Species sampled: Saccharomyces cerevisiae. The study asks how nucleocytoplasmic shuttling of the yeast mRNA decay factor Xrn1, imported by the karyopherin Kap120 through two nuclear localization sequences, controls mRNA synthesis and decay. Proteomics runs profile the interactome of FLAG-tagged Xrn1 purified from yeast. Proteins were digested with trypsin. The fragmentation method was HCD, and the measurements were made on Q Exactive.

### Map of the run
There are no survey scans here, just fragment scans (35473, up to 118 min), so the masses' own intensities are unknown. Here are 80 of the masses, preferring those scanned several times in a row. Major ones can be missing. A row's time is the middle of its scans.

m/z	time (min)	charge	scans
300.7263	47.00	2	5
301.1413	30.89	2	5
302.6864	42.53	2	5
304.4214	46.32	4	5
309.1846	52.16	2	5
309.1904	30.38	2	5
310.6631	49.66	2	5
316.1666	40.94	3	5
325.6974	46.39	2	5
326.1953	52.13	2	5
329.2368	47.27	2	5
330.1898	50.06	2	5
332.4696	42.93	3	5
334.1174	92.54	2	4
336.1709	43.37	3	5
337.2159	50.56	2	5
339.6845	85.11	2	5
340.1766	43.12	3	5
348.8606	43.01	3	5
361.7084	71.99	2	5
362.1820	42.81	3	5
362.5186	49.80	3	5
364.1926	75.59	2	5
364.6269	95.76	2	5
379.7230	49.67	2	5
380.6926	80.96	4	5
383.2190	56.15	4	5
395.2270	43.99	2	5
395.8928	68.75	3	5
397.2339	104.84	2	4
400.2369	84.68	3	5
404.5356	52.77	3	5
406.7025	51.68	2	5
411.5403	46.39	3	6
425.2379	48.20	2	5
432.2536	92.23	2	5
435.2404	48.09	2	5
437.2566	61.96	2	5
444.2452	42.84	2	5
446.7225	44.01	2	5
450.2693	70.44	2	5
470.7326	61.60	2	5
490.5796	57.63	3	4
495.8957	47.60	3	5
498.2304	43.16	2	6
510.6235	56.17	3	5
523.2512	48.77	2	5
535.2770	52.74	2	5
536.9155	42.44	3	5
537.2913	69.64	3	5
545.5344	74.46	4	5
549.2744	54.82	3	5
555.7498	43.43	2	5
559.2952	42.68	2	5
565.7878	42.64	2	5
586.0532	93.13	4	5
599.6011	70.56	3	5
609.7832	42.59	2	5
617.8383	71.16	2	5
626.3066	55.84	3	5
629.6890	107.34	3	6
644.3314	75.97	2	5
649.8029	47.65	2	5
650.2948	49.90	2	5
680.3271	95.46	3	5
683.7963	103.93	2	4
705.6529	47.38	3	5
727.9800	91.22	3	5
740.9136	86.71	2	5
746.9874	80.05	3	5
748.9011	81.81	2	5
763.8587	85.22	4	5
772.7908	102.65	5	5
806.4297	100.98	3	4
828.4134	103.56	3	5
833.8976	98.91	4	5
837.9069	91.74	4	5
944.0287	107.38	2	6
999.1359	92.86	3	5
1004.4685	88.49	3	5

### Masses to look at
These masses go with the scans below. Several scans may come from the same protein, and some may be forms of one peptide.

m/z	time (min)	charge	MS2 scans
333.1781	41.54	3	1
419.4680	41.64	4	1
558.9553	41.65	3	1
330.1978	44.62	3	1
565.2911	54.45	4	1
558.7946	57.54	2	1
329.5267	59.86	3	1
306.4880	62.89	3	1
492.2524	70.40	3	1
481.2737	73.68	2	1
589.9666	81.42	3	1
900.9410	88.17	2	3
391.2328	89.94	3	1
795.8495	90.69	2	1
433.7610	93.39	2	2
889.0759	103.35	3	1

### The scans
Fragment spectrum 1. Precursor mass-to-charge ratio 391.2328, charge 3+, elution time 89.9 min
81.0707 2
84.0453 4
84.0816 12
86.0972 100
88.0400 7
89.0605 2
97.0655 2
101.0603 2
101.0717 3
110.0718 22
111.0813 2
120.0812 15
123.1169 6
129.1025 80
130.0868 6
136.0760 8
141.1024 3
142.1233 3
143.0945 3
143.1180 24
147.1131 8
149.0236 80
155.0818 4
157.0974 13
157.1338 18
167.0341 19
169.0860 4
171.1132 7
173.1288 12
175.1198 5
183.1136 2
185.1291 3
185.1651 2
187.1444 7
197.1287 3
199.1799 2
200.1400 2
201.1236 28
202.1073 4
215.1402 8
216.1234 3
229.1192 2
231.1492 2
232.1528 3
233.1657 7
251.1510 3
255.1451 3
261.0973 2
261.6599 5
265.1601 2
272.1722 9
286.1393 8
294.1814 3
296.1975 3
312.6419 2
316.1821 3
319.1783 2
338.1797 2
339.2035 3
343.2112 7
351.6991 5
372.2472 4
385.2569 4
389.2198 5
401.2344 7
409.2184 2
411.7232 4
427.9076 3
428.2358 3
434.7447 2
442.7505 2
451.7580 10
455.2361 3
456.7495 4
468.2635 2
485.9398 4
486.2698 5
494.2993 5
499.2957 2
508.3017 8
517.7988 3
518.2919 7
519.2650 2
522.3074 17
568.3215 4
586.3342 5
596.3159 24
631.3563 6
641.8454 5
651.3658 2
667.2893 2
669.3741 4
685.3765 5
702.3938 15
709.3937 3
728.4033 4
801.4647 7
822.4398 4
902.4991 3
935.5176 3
Assignments: 84.0816: immonium K-NH3, 86.0972: immonium L/I, 110.0718: immonium H, 120.0812: immonium F, 129.1025: a2, 130.0868: y1-NH3, 147.1131: y1, 157.0974: b2, 294.1814: y2, 316.1821: y5++, 338.1797: int HSI, 339.2035: y9+++, 351.6991: y6++, 401.2344: y7++, 409.2184: int TVAH, 442.7505: y8-H2O++, 451.7580: y8++, 494.2993: y4, 499.2957: y9-H2O++, 508.3017: y9++, 631.3563: y5, 702.3938: y6, 801.4647: y7
Candidate sequences:
* GVLTVAHSIFK, 99%
Source protein: Importin alpha re-exporter (CSE1, P33307)

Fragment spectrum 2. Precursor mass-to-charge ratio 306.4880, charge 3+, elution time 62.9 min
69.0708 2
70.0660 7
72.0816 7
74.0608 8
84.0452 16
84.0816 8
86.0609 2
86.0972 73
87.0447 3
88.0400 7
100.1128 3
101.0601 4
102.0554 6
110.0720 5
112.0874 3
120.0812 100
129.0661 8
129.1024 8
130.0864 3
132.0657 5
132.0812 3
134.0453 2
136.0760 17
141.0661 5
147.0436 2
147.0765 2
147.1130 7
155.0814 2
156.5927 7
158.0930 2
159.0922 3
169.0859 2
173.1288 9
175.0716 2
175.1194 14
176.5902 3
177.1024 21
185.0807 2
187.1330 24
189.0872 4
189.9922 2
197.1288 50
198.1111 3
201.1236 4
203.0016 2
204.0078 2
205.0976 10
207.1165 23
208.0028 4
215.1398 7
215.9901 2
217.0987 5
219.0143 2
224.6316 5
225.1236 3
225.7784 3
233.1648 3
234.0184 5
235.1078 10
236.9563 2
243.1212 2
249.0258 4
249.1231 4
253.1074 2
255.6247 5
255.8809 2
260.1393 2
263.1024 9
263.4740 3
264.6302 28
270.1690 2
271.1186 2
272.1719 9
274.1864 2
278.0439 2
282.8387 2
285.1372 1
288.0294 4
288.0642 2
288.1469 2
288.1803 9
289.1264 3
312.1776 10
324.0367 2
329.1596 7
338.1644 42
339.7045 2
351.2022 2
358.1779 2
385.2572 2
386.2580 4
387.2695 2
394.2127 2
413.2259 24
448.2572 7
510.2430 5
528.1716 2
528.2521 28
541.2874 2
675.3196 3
Assignments: 74.0608: immonium T, 84.0452: immonium E-H2O, 86.0972: immonium L/I, 88.0400: immonium D, 102.0554: a1, 110.0720: immonium H, 112.0874: immonium R-NH3, 120.0812: immonium F, 156.5927: y2++, 158.0930: y1-NH3, 175.1194: y1, 198.1111: y3-H2O++, 207.1165: y3++, 215.1398: a2, 225.1236: b2-H2O, 225.7784: y5+++, 235.1078: int FD-CO, 255.6247: y4-H2O++, 263.1024: int FD, 263.4740: y6+++, 264.6302: y4++, 312.1776: y2, 329.1596: y5-H2O++, 338.1644: y5++, 413.2259: y3, 510.2430: y4-H2O, 528.2521: y4, 675.3196: y5
Candidate sequences:
* ELFDTHR, 99%
Source protein: Putative proline--tRNA ligase YHR020W (YHR020W, P38708)

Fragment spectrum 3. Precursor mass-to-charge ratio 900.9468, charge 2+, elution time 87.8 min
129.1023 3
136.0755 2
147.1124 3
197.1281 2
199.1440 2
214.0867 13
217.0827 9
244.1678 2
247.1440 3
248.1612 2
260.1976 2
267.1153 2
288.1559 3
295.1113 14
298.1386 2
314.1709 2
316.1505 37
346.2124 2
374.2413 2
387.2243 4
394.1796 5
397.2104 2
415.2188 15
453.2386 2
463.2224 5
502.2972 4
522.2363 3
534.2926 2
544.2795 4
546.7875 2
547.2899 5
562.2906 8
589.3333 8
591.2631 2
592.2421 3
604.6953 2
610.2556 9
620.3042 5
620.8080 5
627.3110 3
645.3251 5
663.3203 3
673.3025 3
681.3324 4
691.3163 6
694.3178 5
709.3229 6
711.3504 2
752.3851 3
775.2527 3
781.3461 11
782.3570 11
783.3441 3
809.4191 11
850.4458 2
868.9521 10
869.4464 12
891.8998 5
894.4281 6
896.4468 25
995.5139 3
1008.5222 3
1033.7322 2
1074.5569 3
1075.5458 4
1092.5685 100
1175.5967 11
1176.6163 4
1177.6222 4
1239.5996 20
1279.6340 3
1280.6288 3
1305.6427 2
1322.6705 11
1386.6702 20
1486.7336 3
Assignments: 129.1023: y1-H2O, 136.0755: immonium Y, 147.1124: y1, 197.1281: int PV, 199.1440: int VV, 217.0827: b2, 247.1440: int VF, 260.1976: y2, 267.1153: int FM(ox)-CO, 288.1559: a3, 295.1113: int FM(ox), 298.1386: b3-H2O, 314.1709: int DVV, 316.1505: b3, 346.2124: int VVF, 374.2413: y3, 387.2243: a4, 394.1796: int VFM(ox), 397.2104: b4-H2O, 415.2188: b4, 502.2972: y5, 534.2926: a5, 544.2795: b5-H2O, 546.7875: y11++, 562.2906: b5, 589.3333: y6, 620.3042: y12++, 620.8080: y12++ M+1, 645.3251: b6-CH4SO, 681.3324: a6, 691.3163: b6-H2O, 709.3229: b6, 752.3851: y7, 809.4191: y8, 868.9521: precursor-CH4SO++, 869.4464: precursor-CH4SO++ M+1, 896.4468: y9, 995.5139: y10, 1074.5569: y11-H2O, 1075.5458: y11-NH3, 1092.5685: y11, 1239.5996: y12, 1322.6705: y13-CH4SO, 1386.6702: y13
Candidate sequences:
* TDVVFM(ox)PVSGYSGANLK, 99%
Source protein: Eukaryotic peptide chain release factor GTP-binding subunit (SUP35, P05453)

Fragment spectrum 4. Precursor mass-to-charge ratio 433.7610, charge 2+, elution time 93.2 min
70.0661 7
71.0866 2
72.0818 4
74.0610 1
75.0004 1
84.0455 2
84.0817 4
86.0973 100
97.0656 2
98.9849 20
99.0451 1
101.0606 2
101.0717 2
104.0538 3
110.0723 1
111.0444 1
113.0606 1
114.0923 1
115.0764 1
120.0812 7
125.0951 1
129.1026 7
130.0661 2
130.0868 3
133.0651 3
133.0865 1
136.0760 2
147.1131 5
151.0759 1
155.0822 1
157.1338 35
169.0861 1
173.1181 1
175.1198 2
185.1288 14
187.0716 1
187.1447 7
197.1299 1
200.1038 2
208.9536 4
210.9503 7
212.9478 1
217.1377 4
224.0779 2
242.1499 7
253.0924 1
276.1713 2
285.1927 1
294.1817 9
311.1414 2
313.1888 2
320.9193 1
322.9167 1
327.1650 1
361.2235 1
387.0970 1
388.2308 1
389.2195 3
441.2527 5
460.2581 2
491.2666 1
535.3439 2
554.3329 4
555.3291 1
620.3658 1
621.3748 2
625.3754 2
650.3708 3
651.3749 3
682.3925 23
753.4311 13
Assignments: 84.0817: immonium K-NH3, 86.0973: immonium L/I, 120.0812: immonium F, 129.1026: y1-H2O, 130.0868: y1-NH3, 147.1131: y1, 157.1338: a2, 185.1288: b2, 200.1038: int AGA, 242.1499: b3, 276.1713: y2-H2O, 285.1927: a4, 294.1817: y2, 313.1888: b4, 389.2195: int GALF, 441.2527: y3, 554.3329: y4, 555.3291: b6-H2O, 625.3754: y5, 682.3925: y6, 753.4311: y7
Candidate sequences:
* LAGALFFK, 99%
Source protein: Importin alpha re-exporter (CSE1, P33307)

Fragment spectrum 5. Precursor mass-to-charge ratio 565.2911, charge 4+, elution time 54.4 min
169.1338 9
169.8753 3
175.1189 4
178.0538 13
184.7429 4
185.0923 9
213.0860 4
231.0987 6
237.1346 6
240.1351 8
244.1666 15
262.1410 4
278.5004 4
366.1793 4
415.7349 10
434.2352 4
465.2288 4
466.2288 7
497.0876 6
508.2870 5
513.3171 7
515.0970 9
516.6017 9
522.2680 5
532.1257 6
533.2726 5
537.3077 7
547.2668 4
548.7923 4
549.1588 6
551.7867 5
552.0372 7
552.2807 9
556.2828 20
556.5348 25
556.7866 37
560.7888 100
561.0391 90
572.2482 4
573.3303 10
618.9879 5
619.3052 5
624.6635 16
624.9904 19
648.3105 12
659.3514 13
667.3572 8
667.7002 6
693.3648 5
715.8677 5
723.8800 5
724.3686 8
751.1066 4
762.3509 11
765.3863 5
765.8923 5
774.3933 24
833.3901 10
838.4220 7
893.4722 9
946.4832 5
Assignments: 185.0923: b3-H2O++, 231.0987: a2, 244.1666: y2, 415.7349: y7++, 466.2288: b4-H2O, 516.6017: y13+++, 522.2680: y9-NH3++, 560.7888: precursor-H2O++++, 561.0391: precursor-NH3++++, 573.3303: y5, 624.6635: y16+++, 659.3514: y11++, 667.3572: y17+++, 693.3648: b6-H2O, 723.8800: y12++, 765.3863: y13-H2O++, 765.8923: y13-NH3++, 774.3933: y13++, 838.4220: y14++
Candidate sequences:
* EEKPVQTEEKTEEKSELPK, 99%
Source protein: Eukaryotic peptide chain release factor GTP-binding subunit (SUP35, P05453)

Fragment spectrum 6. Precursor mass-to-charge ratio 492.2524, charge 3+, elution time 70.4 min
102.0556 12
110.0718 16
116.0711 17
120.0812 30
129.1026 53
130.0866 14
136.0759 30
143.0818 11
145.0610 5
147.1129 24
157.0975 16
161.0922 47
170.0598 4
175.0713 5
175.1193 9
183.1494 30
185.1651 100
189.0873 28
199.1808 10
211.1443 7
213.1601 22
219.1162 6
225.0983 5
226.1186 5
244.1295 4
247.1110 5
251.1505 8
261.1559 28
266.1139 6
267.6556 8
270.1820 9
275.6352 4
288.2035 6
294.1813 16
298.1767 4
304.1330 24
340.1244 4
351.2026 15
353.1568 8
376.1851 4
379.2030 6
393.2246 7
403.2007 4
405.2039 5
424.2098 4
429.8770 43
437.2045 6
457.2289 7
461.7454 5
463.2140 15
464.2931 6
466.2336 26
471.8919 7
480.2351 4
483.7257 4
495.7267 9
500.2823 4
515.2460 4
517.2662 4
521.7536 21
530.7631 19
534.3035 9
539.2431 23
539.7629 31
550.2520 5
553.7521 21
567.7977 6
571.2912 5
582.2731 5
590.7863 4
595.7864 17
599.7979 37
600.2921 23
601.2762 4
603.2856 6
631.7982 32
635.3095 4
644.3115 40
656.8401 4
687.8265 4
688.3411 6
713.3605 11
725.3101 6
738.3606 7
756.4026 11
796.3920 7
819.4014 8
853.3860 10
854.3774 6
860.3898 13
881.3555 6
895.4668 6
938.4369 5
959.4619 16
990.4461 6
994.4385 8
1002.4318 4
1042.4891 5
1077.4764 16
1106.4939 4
Assignments: 110.0718: immonium H, 129.1026: y1-H2O, 130.0866: y1-NH3, 147.1129: y1, 185.1651: a2, 213.1601: b2, 244.1295: y2-NH3, 261.1559: y2, 270.1820: b3, 304.1330: int GVM(ox), 340.1244: int HSD, 376.1851: y3, 403.2007: int GVM(ox)V, 463.2140: y4, 480.2351: y8++, 521.7536: y9-CH4SO++, 553.7521: y9++, 571.2912: y10-CH4SO++, 599.7979: y11-CH4SO++, 603.2856: y10++, 631.7982: y11++, 688.3411: y12++, 713.3605: y6, 796.3920: y7-CH4SO, 860.3898: y7, 895.4668: y8-CH4SO, 959.4619: y8, 1106.4939: y9
Candidate sequences:
* VIGVM(ox)VM(ox)IHSDNK, 99%
Source protein: Putative proline--tRNA ligase YHR020W (YHR020W, P38708)

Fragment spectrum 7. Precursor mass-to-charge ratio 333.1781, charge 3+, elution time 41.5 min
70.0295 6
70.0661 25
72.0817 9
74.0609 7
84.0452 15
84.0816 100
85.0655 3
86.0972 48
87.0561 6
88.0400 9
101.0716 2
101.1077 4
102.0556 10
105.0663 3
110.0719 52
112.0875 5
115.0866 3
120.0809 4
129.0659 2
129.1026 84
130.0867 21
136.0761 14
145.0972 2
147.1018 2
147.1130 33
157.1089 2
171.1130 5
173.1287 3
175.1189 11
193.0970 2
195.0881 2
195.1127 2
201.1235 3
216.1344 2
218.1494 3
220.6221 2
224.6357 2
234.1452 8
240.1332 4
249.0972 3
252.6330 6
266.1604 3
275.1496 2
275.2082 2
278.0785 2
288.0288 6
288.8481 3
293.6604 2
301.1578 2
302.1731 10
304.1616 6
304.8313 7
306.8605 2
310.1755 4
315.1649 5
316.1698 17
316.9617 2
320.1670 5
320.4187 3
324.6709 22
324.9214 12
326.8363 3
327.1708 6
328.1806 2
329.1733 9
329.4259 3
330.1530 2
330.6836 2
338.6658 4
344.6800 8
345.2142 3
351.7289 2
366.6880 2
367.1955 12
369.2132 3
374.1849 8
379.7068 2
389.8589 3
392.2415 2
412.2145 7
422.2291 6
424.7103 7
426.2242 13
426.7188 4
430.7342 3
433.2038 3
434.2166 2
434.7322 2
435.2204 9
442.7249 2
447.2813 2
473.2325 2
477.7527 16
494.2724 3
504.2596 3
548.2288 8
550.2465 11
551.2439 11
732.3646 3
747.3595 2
Assignments: 72.0817: immonium V, 74.0609: y1++, 84.0452: immonium E-H2O, 84.0816: immonium K-NH3, 101.1077: immonium K, 102.0556: immonium E, 110.0719: immonium H, 129.1026: y1-H2O, 130.0867: y1-NH3, 136.0761: immonium Y, 147.1130: y1, 252.6330: y4++, 266.1604: b2, 310.1755: y2, 316.1698: b5++, 327.1708: precursor-H2O+++, 344.6800: b6++, 366.6880: y6++, 367.1955: y3, 422.2291: y7-NH3++, 430.7342: y7++, 494.2724: b4, 504.2596: y4, 732.3646: y6
Candidate sequences:
* HKVEHGYK, 99%
Source protein: Eukaryotic translation initiation factor 3 subunit B (PRT1, P06103)

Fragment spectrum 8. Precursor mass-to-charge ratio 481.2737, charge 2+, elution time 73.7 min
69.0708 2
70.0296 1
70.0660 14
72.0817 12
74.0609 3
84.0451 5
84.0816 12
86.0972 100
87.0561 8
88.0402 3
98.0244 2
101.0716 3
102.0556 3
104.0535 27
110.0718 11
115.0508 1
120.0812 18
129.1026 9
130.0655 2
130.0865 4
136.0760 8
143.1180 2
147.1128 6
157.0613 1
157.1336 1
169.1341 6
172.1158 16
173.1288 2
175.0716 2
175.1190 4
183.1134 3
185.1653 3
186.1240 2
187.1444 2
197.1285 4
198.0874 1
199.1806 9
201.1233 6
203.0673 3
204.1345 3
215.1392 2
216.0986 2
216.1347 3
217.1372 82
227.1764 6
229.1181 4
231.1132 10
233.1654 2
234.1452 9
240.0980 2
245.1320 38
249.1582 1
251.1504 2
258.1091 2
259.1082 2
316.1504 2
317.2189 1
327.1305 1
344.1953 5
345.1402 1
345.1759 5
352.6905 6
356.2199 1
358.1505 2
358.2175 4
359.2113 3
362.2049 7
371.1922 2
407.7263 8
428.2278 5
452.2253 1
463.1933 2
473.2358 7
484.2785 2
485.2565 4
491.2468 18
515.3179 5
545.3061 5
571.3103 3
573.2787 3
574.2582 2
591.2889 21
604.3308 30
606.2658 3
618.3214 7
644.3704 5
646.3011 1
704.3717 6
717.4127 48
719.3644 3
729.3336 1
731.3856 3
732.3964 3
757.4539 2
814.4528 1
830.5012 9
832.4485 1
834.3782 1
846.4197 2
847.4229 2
Assignments: 84.0451: immonium E-H2O, 84.0816: immonium K-NH3, 86.0972: immonium L/I, 101.0716: immonium Q, 102.0556: immonium E, 104.0535: immonium M, 129.1026: y1-H2O, 130.0865: y1-NH3, 147.1128: y1, 198.0874: int QS-H2O, 199.1806: int LI-CO, 216.0986: int QS, 216.1347: y2-H2O, 217.1372: a2, 227.1764: int LI, 234.1452: y2, 240.0980: int EQ-H2O, 245.1320: b2, 258.1091: int EQ, 327.1305: int EQS-H2O, 344.1953: y3-H2O, 345.1402: int EQS, 345.1759: y3-NH3, 356.2199: int IIE, 358.2175: b3, 359.2113: y6++, 362.2049: y3, 371.1922: int IEQ, 473.2358: y4-H2O, 484.2785: int IIEQ, 491.2468: y4, 604.3308: y5, 717.4127: y6, 830.5012: y7
Candidate sequences:
* MLIIEQSK, 99%
Source protein: T-complex protein 1 subunit epsilon (CCT5, P40413)

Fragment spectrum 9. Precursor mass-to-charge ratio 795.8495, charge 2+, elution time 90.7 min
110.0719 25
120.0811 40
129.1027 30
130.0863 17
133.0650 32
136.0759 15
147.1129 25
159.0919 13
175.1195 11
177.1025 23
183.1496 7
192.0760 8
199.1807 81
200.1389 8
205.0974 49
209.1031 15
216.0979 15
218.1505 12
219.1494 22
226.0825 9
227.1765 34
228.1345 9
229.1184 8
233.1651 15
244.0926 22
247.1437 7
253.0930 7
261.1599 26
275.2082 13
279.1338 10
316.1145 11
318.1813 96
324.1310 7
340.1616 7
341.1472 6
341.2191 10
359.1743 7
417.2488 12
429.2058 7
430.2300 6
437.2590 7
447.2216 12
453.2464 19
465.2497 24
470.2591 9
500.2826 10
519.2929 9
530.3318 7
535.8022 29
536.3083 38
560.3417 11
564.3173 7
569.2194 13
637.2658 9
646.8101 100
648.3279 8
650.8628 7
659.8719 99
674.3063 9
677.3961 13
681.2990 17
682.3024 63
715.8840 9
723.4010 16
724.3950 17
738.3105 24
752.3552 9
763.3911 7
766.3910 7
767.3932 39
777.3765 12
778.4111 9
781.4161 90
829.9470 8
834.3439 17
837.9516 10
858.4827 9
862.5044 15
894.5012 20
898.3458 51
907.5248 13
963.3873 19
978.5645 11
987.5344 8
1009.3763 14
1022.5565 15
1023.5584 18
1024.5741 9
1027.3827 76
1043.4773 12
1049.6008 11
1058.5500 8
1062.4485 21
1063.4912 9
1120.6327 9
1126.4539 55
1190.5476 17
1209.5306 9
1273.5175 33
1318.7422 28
Assignments: 120.0811: immonium F, 129.1027: y1-H2O, 130.0863: y1-NH3, 147.1129: y1, 177.1025: a2, 200.1389: y2-H2O, 205.0974: b2, 218.1505: y2, 318.1813: b3, 429.2058: y4-H2O, 437.2590: a4, 447.2216: y4, 465.2497: b4, 564.3173: b5, 637.2658: y11++, 738.3105: y7, 834.3439: y8-CH4SO, 898.3458: y8, 963.3873: y9-CH4SO, 1009.3763: y9-H2O, 1027.3827: y9, 1062.4485: y10-CH4SO, 1126.4539: y10, 1209.5306: y11-CH4SO, 1273.5175: y11
Candidate sequences:
* GFLFVEC(cam)GSM(ox)NDAK, 99%
Source protein: Eukaryotic translation initiation factor 3 subunit B (PRT1, P06103)

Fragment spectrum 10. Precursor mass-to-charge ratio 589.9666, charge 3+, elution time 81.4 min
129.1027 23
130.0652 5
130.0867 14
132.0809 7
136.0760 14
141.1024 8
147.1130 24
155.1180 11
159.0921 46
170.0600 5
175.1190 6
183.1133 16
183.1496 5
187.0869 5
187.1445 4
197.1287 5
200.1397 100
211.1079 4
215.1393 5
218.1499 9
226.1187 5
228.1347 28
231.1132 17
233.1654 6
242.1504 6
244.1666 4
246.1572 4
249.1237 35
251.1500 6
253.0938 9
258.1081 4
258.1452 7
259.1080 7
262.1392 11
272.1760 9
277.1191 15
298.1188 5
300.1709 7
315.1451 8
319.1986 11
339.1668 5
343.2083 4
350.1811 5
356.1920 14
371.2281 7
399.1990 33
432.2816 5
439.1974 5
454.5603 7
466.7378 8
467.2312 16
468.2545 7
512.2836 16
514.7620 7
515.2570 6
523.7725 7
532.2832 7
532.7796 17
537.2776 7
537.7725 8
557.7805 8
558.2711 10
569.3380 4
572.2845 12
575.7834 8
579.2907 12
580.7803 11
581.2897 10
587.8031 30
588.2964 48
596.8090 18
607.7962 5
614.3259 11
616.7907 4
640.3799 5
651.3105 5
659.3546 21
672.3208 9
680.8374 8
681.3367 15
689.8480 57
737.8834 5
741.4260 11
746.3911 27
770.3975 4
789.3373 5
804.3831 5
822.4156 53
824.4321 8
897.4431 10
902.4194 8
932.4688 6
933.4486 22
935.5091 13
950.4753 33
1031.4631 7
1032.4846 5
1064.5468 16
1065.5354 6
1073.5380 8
Assignments: 129.1027: y1-H2O, 130.0867: y1-NH3, 147.1130: y1, 159.0921: immonium W, 200.1397: y2-H2O, 218.1499: y2, 249.1237: a2, 259.1080: b2-H2O, 277.1191: b2, 319.1986: y3, 432.2816: y4, 468.2545: y9++, 523.7725: y10-H2O++, 532.7796: y10++, 558.2711: b4-H2O, 569.3380: y5, 587.8031: y11-H2O++, 588.2964: y11-NH3++, 596.8090: y11++, 640.3799: y6, 680.8374: y12-H2O++, 681.3367: y12-NH3++, 689.8480: y12++, 737.8834: y13-NH3++, 741.4260: y7, 746.3911: y13++, 935.5091: y9, 1064.5468: y10
Candidate sequences:
* EFLWQEGHTAHLTAK, 99%
Source protein: Putative proline--tRNA ligase YHR020W (YHR020W, P38708)
Likely also present: NLQYFIHDK, charge 2, m/z 589.31; its peaks: 228.1347: b2, 262.1392: y2, 356.1920: b3, 399.1990: y3, 512.2836: y4, 659.3546: y5, 822.4156: y6, 950.4753: y7

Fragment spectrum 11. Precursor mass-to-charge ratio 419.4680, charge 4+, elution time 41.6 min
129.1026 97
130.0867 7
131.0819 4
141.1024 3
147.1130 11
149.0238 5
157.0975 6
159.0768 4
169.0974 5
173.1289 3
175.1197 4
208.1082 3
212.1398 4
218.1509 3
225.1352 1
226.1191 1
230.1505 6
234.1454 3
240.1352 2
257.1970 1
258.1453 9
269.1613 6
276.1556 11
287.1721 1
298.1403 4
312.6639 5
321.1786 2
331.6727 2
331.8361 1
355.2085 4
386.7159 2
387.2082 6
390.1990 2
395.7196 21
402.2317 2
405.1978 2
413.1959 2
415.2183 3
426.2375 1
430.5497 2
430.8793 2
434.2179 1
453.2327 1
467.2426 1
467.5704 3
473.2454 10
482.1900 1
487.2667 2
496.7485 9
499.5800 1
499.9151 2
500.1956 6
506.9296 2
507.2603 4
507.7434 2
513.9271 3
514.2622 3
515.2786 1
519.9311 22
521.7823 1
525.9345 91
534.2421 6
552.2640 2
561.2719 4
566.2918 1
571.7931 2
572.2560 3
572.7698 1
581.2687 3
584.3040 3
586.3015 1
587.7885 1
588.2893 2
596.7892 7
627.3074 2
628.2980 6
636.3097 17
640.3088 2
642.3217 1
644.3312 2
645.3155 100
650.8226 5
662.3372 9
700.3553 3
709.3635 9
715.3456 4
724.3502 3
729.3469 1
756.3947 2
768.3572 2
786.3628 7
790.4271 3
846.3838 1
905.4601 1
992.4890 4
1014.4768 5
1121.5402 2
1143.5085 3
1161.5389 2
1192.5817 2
Assignments: 129.1026: a2, 130.0867: y1-NH3, 131.0819: int GT-CO, 141.1024: int PA-CO, 147.1130: y1, 157.0975: b2, 159.0768: int GT, 169.0974: int PA, 230.1505: a3, 240.1352: b3-H2O, 257.1970: int KK, 258.1453: b3, 269.1613: int GTK-H2O, 276.1556: y2, 287.1721: int GTK, 298.1403: int PAE, 331.6727: y5++, 386.7159: y6-H2O++, 387.2082: y6-NH3++, 395.7196: y6++, 405.1978: y3, 415.2183: precursor-NH3++++, 426.2375: int KPAE, 430.5497: y11+++, 434.2179: b9-H2O++, 453.2327: y7++, 467.2426: b13+++, 473.2454: y12+++, 496.7485: y8++, 506.9296: y13+++, 525.9345: y14+++, 534.2421: y4, 552.2640: y9-H2O++, 561.2719: y9++, 587.7885: y10-H2O++, 588.2893: y10-H2O++ M+1, 596.7892: y10++, 628.2980: int PAESDK, 636.3097: y11-H2O++, 644.3312: y5-H2O, 645.3155: y11++, 662.3372: y5, 700.3553: b13++, 709.3635: y12++, 790.4271: y6, 905.4601: y7, 992.4890: y8, 1121.5402: y9, 1192.5817: y10
Candidate sequences:
* VGTKPAESDKKEEEK, 99%
Source protein: Eukaryotic peptide chain release factor GTP-binding subunit (SUP35, P05453)

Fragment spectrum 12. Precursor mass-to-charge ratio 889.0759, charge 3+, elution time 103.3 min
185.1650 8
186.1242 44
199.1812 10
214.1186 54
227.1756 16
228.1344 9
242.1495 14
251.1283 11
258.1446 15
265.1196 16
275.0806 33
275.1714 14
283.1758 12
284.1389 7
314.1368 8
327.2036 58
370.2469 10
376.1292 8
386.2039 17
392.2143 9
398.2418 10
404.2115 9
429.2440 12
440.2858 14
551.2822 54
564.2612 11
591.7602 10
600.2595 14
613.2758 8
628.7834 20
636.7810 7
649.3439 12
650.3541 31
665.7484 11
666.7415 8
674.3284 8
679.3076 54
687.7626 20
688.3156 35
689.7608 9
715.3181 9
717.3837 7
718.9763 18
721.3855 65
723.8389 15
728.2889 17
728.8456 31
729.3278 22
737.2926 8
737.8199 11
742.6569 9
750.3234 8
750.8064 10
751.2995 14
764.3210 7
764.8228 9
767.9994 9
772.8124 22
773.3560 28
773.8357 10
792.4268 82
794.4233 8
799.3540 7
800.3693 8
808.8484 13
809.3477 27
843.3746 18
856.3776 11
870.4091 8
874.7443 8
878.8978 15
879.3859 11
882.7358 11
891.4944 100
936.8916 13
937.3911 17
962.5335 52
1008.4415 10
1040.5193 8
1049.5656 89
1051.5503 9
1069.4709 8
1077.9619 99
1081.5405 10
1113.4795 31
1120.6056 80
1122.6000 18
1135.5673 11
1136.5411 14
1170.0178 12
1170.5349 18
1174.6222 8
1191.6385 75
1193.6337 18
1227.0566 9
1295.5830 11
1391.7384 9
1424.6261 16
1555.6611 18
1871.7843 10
Assignments: 186.1242: a2, 214.1186: b2, 327.2036: b3, 392.2143: y4, 440.2858: b4, 649.3439: y6, 856.3776: y15++, 1077.9619: y18++, 1113.4795: y19++, 1170.0178: y20++, 1295.5830: y11, 1424.6261: y12, 1555.6611: y13, 1871.7843: y16
Candidate sequences:
* NVILAPWC(cam)GVMEC(cam)EEDIKESSAK, 90%
Source protein: Putative proline--tRNA ligase YHR020W (YHR020W, P38708)

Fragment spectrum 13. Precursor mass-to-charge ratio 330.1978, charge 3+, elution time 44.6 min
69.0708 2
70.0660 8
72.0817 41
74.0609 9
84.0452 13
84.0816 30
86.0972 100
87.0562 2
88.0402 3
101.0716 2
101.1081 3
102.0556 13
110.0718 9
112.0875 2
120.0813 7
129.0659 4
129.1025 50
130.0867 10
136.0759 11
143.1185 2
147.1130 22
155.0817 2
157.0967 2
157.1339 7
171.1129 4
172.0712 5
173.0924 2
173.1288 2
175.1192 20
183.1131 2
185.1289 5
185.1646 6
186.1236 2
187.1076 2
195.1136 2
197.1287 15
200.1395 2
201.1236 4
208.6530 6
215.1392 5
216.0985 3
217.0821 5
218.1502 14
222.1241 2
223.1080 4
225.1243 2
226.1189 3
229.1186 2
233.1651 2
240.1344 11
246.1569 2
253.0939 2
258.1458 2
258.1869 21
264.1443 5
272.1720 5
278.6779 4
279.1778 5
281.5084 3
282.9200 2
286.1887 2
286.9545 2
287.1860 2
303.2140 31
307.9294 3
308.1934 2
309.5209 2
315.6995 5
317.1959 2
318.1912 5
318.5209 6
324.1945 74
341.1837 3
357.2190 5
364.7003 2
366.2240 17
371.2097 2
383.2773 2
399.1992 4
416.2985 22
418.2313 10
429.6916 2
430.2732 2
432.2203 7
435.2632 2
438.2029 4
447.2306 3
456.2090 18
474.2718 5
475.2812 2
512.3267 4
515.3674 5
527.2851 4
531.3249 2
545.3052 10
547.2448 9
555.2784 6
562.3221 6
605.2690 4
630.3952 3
Assignments: 72.0817: immonium V, 74.0609: immonium T, 84.0452: immonium E-H2O, 84.0816: immonium K-NH3, 86.0972: immonium L/I, 88.0402: immonium D, 101.1081: immonium K, 102.0556: a1, 112.0875: immonium R-NH3, 175.1192: y1, 200.1395: y3-NH3++, 208.6530: y3++, 217.0821: int TD, 240.1344: b2-H2O, 258.1458: b2, 258.1869: y4++, 286.1887: y2-NH3, 287.1860: y7+++, 303.2140: y2, 315.6995: y5++, 324.1945: precursor-H2O+++, 341.1837: b3-H2O, 357.2190: y6-H2O++, 366.2240: y6++, 416.2985: y3, 430.2732: y7++, 456.2090: b4-H2O, 515.3674: y4, 555.2784: b5-H2O, 630.3952: y5
Candidate sequences:
* EKTDVIKR, 99%
Source protein: Eukaryotic translation initiation factor 3 subunit B (PRT1, P06103)

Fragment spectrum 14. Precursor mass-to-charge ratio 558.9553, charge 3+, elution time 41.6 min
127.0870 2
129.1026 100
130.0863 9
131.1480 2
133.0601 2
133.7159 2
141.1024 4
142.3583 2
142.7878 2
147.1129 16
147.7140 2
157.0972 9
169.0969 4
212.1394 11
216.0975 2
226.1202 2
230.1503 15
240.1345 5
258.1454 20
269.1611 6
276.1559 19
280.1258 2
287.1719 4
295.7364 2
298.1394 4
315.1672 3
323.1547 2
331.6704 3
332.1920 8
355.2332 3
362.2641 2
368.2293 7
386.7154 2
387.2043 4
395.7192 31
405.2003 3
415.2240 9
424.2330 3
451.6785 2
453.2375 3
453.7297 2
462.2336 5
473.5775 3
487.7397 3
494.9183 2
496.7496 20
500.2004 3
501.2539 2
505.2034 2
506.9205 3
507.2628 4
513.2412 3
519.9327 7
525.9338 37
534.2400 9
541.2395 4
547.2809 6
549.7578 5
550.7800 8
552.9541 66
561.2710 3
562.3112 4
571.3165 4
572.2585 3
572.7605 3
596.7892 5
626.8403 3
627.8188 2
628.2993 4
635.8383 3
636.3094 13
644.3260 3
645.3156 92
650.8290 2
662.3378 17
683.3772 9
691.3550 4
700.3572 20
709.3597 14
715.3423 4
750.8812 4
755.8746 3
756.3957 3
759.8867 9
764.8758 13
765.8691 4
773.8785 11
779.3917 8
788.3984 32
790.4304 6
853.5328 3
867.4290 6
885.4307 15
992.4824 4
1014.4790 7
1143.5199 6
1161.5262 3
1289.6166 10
Same neutral mass as scan 11, in a different charge state and at about the same time. The peaks in common include that scan's y7++, y8, y8++, y9++, y10++, y11++, y12++ and y14+++.
Assignments: 129.1026: a2, 130.0863: y1-NH3, 141.1024: int PA-CO, 147.1129: y1, 157.0972: b2, 169.0969: int PA, 230.1503: a3, 240.1345: b3-H2O, 258.1454: b3, 269.1611: int GTK-H2O, 276.1559: y2, 287.1719: int GTK, 298.1394: int PAE, 323.1547: y5-NH3++, 331.6704: y5++, 368.2293: b4-H2O, 386.7154: y6-H2O++, 387.2043: y6-NH3++, 395.7192: y6++, 405.2003: y3, 453.2375: y7++, 487.7397: y8-H2O++, 496.7496: y8++, 500.2004: int PAESD, 507.2628: b10++, 525.9338: y14+++, 534.2400: y4, 552.9541: precursor-H2O+++, 561.2710: y9++, 562.3112: b11-H2O++, 571.3165: b11++, 596.7892: y10++, 635.8383: b12++, 636.3094: y11-H2O++, 644.3260: y5-H2O, 645.3156: y11++, 662.3378: y5, 683.3772: b7, 691.3550: b13-H2O++, 700.3572: b13++, 709.3597: y12++, 750.8812: y13-H2O++, 755.8746: b14-H2O++, 759.8867: y13++, 764.8758: b14++, 779.3917: y14-H2O++, 788.3984: y14++, 790.4304: y6, 867.4290: b9-H2O, 885.4307: b9, 992.4824: y8, 1289.6166: y11
Candidate sequences:
* VGTKPAESDKKEEEK, 99%
Source protein: Eukaryotic peptide chain release factor GTP-binding subunit (SUP35, P05453)

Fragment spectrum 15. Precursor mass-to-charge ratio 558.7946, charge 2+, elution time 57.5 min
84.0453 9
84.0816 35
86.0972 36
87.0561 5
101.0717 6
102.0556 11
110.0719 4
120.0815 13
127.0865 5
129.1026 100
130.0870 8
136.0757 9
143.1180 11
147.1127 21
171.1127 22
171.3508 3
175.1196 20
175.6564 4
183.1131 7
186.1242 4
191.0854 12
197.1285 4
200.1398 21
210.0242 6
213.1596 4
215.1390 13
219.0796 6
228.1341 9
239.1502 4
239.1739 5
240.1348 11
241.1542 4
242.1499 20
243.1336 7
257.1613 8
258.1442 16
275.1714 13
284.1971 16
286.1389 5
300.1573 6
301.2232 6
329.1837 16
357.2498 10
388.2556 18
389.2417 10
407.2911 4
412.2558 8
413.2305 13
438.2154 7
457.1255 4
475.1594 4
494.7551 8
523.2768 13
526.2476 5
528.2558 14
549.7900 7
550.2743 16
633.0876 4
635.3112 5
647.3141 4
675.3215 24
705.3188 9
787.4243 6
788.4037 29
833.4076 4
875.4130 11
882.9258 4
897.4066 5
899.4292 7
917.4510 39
Compared with scan 2, the neutral mass is about 199.13 Da heavier. Recurring here: scan 2's y1, y3, y4 and y5.
Assignments: 84.0453: immonium E-H2O, 84.0816: immonium K-NH3, 86.0972: immonium L/I, 102.0556: immonium E, 110.0719: immonium H, 120.0815: immonium F, 175.1196: y1, 183.1131: b2-NH3, 200.1398: b2, 329.1837: b3, 413.2305: y3, 523.2768: y8++, 528.2558: y4, 549.7900: precursor-H2O++, 675.3215: y5, 788.4037: y6, 917.4510: y7
Candidate sequences:
* AKELFDTHR, 99%
Source protein: Putative proline--tRNA ligase YHR020W (YHR020W, P38708)

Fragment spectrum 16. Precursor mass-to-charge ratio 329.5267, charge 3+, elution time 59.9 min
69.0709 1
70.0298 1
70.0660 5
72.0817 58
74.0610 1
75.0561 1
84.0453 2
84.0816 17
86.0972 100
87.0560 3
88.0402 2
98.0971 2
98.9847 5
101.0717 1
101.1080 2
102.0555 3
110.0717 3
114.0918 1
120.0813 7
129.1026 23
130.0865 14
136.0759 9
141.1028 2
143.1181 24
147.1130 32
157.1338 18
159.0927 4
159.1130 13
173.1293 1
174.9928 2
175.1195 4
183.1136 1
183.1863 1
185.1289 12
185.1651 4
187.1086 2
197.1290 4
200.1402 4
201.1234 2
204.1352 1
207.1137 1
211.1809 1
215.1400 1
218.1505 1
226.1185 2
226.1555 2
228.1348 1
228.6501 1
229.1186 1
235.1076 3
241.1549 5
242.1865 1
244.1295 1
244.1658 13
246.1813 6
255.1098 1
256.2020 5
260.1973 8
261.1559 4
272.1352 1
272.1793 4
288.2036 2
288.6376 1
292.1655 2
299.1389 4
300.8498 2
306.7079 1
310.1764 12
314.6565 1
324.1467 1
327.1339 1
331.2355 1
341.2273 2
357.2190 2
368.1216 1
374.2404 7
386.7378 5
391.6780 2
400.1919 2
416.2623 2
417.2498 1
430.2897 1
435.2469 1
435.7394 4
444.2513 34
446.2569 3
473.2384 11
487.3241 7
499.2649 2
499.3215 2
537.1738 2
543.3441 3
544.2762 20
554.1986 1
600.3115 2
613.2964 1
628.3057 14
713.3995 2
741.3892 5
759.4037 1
Assignments: 72.0817: immonium V, 74.0610: y1++, 84.0816: immonium K-NH3, 86.0972: immonium L/I, 88.0402: immonium D, 101.1080: immonium K, 129.1026: y1-H2O, 130.0865: y1-NH3, 147.1130: y1, 157.1338: a2, 185.1289: b2, 201.1234: int DL-CO, 229.1186: int DL, 246.1813: y2, 314.6565: b5++, 341.2273: b3, 400.1919: int ARD(cam), 600.3115: a5, 628.3057: b5, 713.3995: a6, 741.3892: b6
Candidate sequences:
* LARD(cam)DLVK, 25%
* LARDD(cam)LVK, 25%
* something else, 50%
Same sequence; the site is what is uncertain.
Source protein: Putative proline--tRNA ligase YHR020W (YHR020W, P38708), if the peptide is right

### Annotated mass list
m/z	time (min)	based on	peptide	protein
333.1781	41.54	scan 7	HKVEHGYK	PRT1
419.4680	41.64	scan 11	VGTKPAESDKKEEEK	SUP35
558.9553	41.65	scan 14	VGTKPAESDKKEEEK	SUP35
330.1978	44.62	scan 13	EKTDVIKR	PRT1
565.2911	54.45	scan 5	EEKPVQTEEKTEEKSELPK	SUP35
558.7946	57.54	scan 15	AKELFDTHR	YHR020W
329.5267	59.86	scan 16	LARD(cam)DLVK (only a guess)	YHR020W, if the peptide is right
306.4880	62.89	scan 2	ELFDTHR	YHR020W
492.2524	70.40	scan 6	VIGVM(ox)VM(ox)IHSDNK	YHR020W
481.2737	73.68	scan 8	MLIIEQSK	CCT5
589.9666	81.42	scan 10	EFLWQEGHTAHLTAK	YHR020W
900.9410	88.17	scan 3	TDVVFM(ox)PVSGYSGANLK	SUP35
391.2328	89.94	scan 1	GVLTVAHSIFK	CSE1
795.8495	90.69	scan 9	GFLFVEC(cam)GSM(ox)NDAK	PRT1
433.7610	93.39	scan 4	LAGALFFK	CSE1
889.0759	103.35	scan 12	NVILAPWC(cam)GVMEC(cam)EEDIKESSAK	YHR020W

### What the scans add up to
- Scans 1 and 4: 2 peptides of Importin alpha re-exporter (CSE1, P33307). These scans cover residues 55-62 and 142-152 of its 960 residues.
- Scans 2, 6, 10, 12 and 15: 5 peptides of Putative proline--tRNA ligase YHR020W (YHR020W, P38708). These scans cover residues 337-351, 451-463, 588-596 and 613-635 of its 688 residues. Scan 16 may belong here too.
- Scans 3, 5, 11 and 14: 3 peptides of Eukaryotic peptide chain release factor GTP-binding subunit (SUP35, P05453). These scans cover residues 161-175, 196-214 and 440-456 of its 685 residues.
- Scans 7, 9 and 13: 3 peptides of Eukaryotic translation initiation factor 3 subunit B (PRT1, P06103). These scans cover residues 125-138, 530-537 and 631-638 of its 763 residues.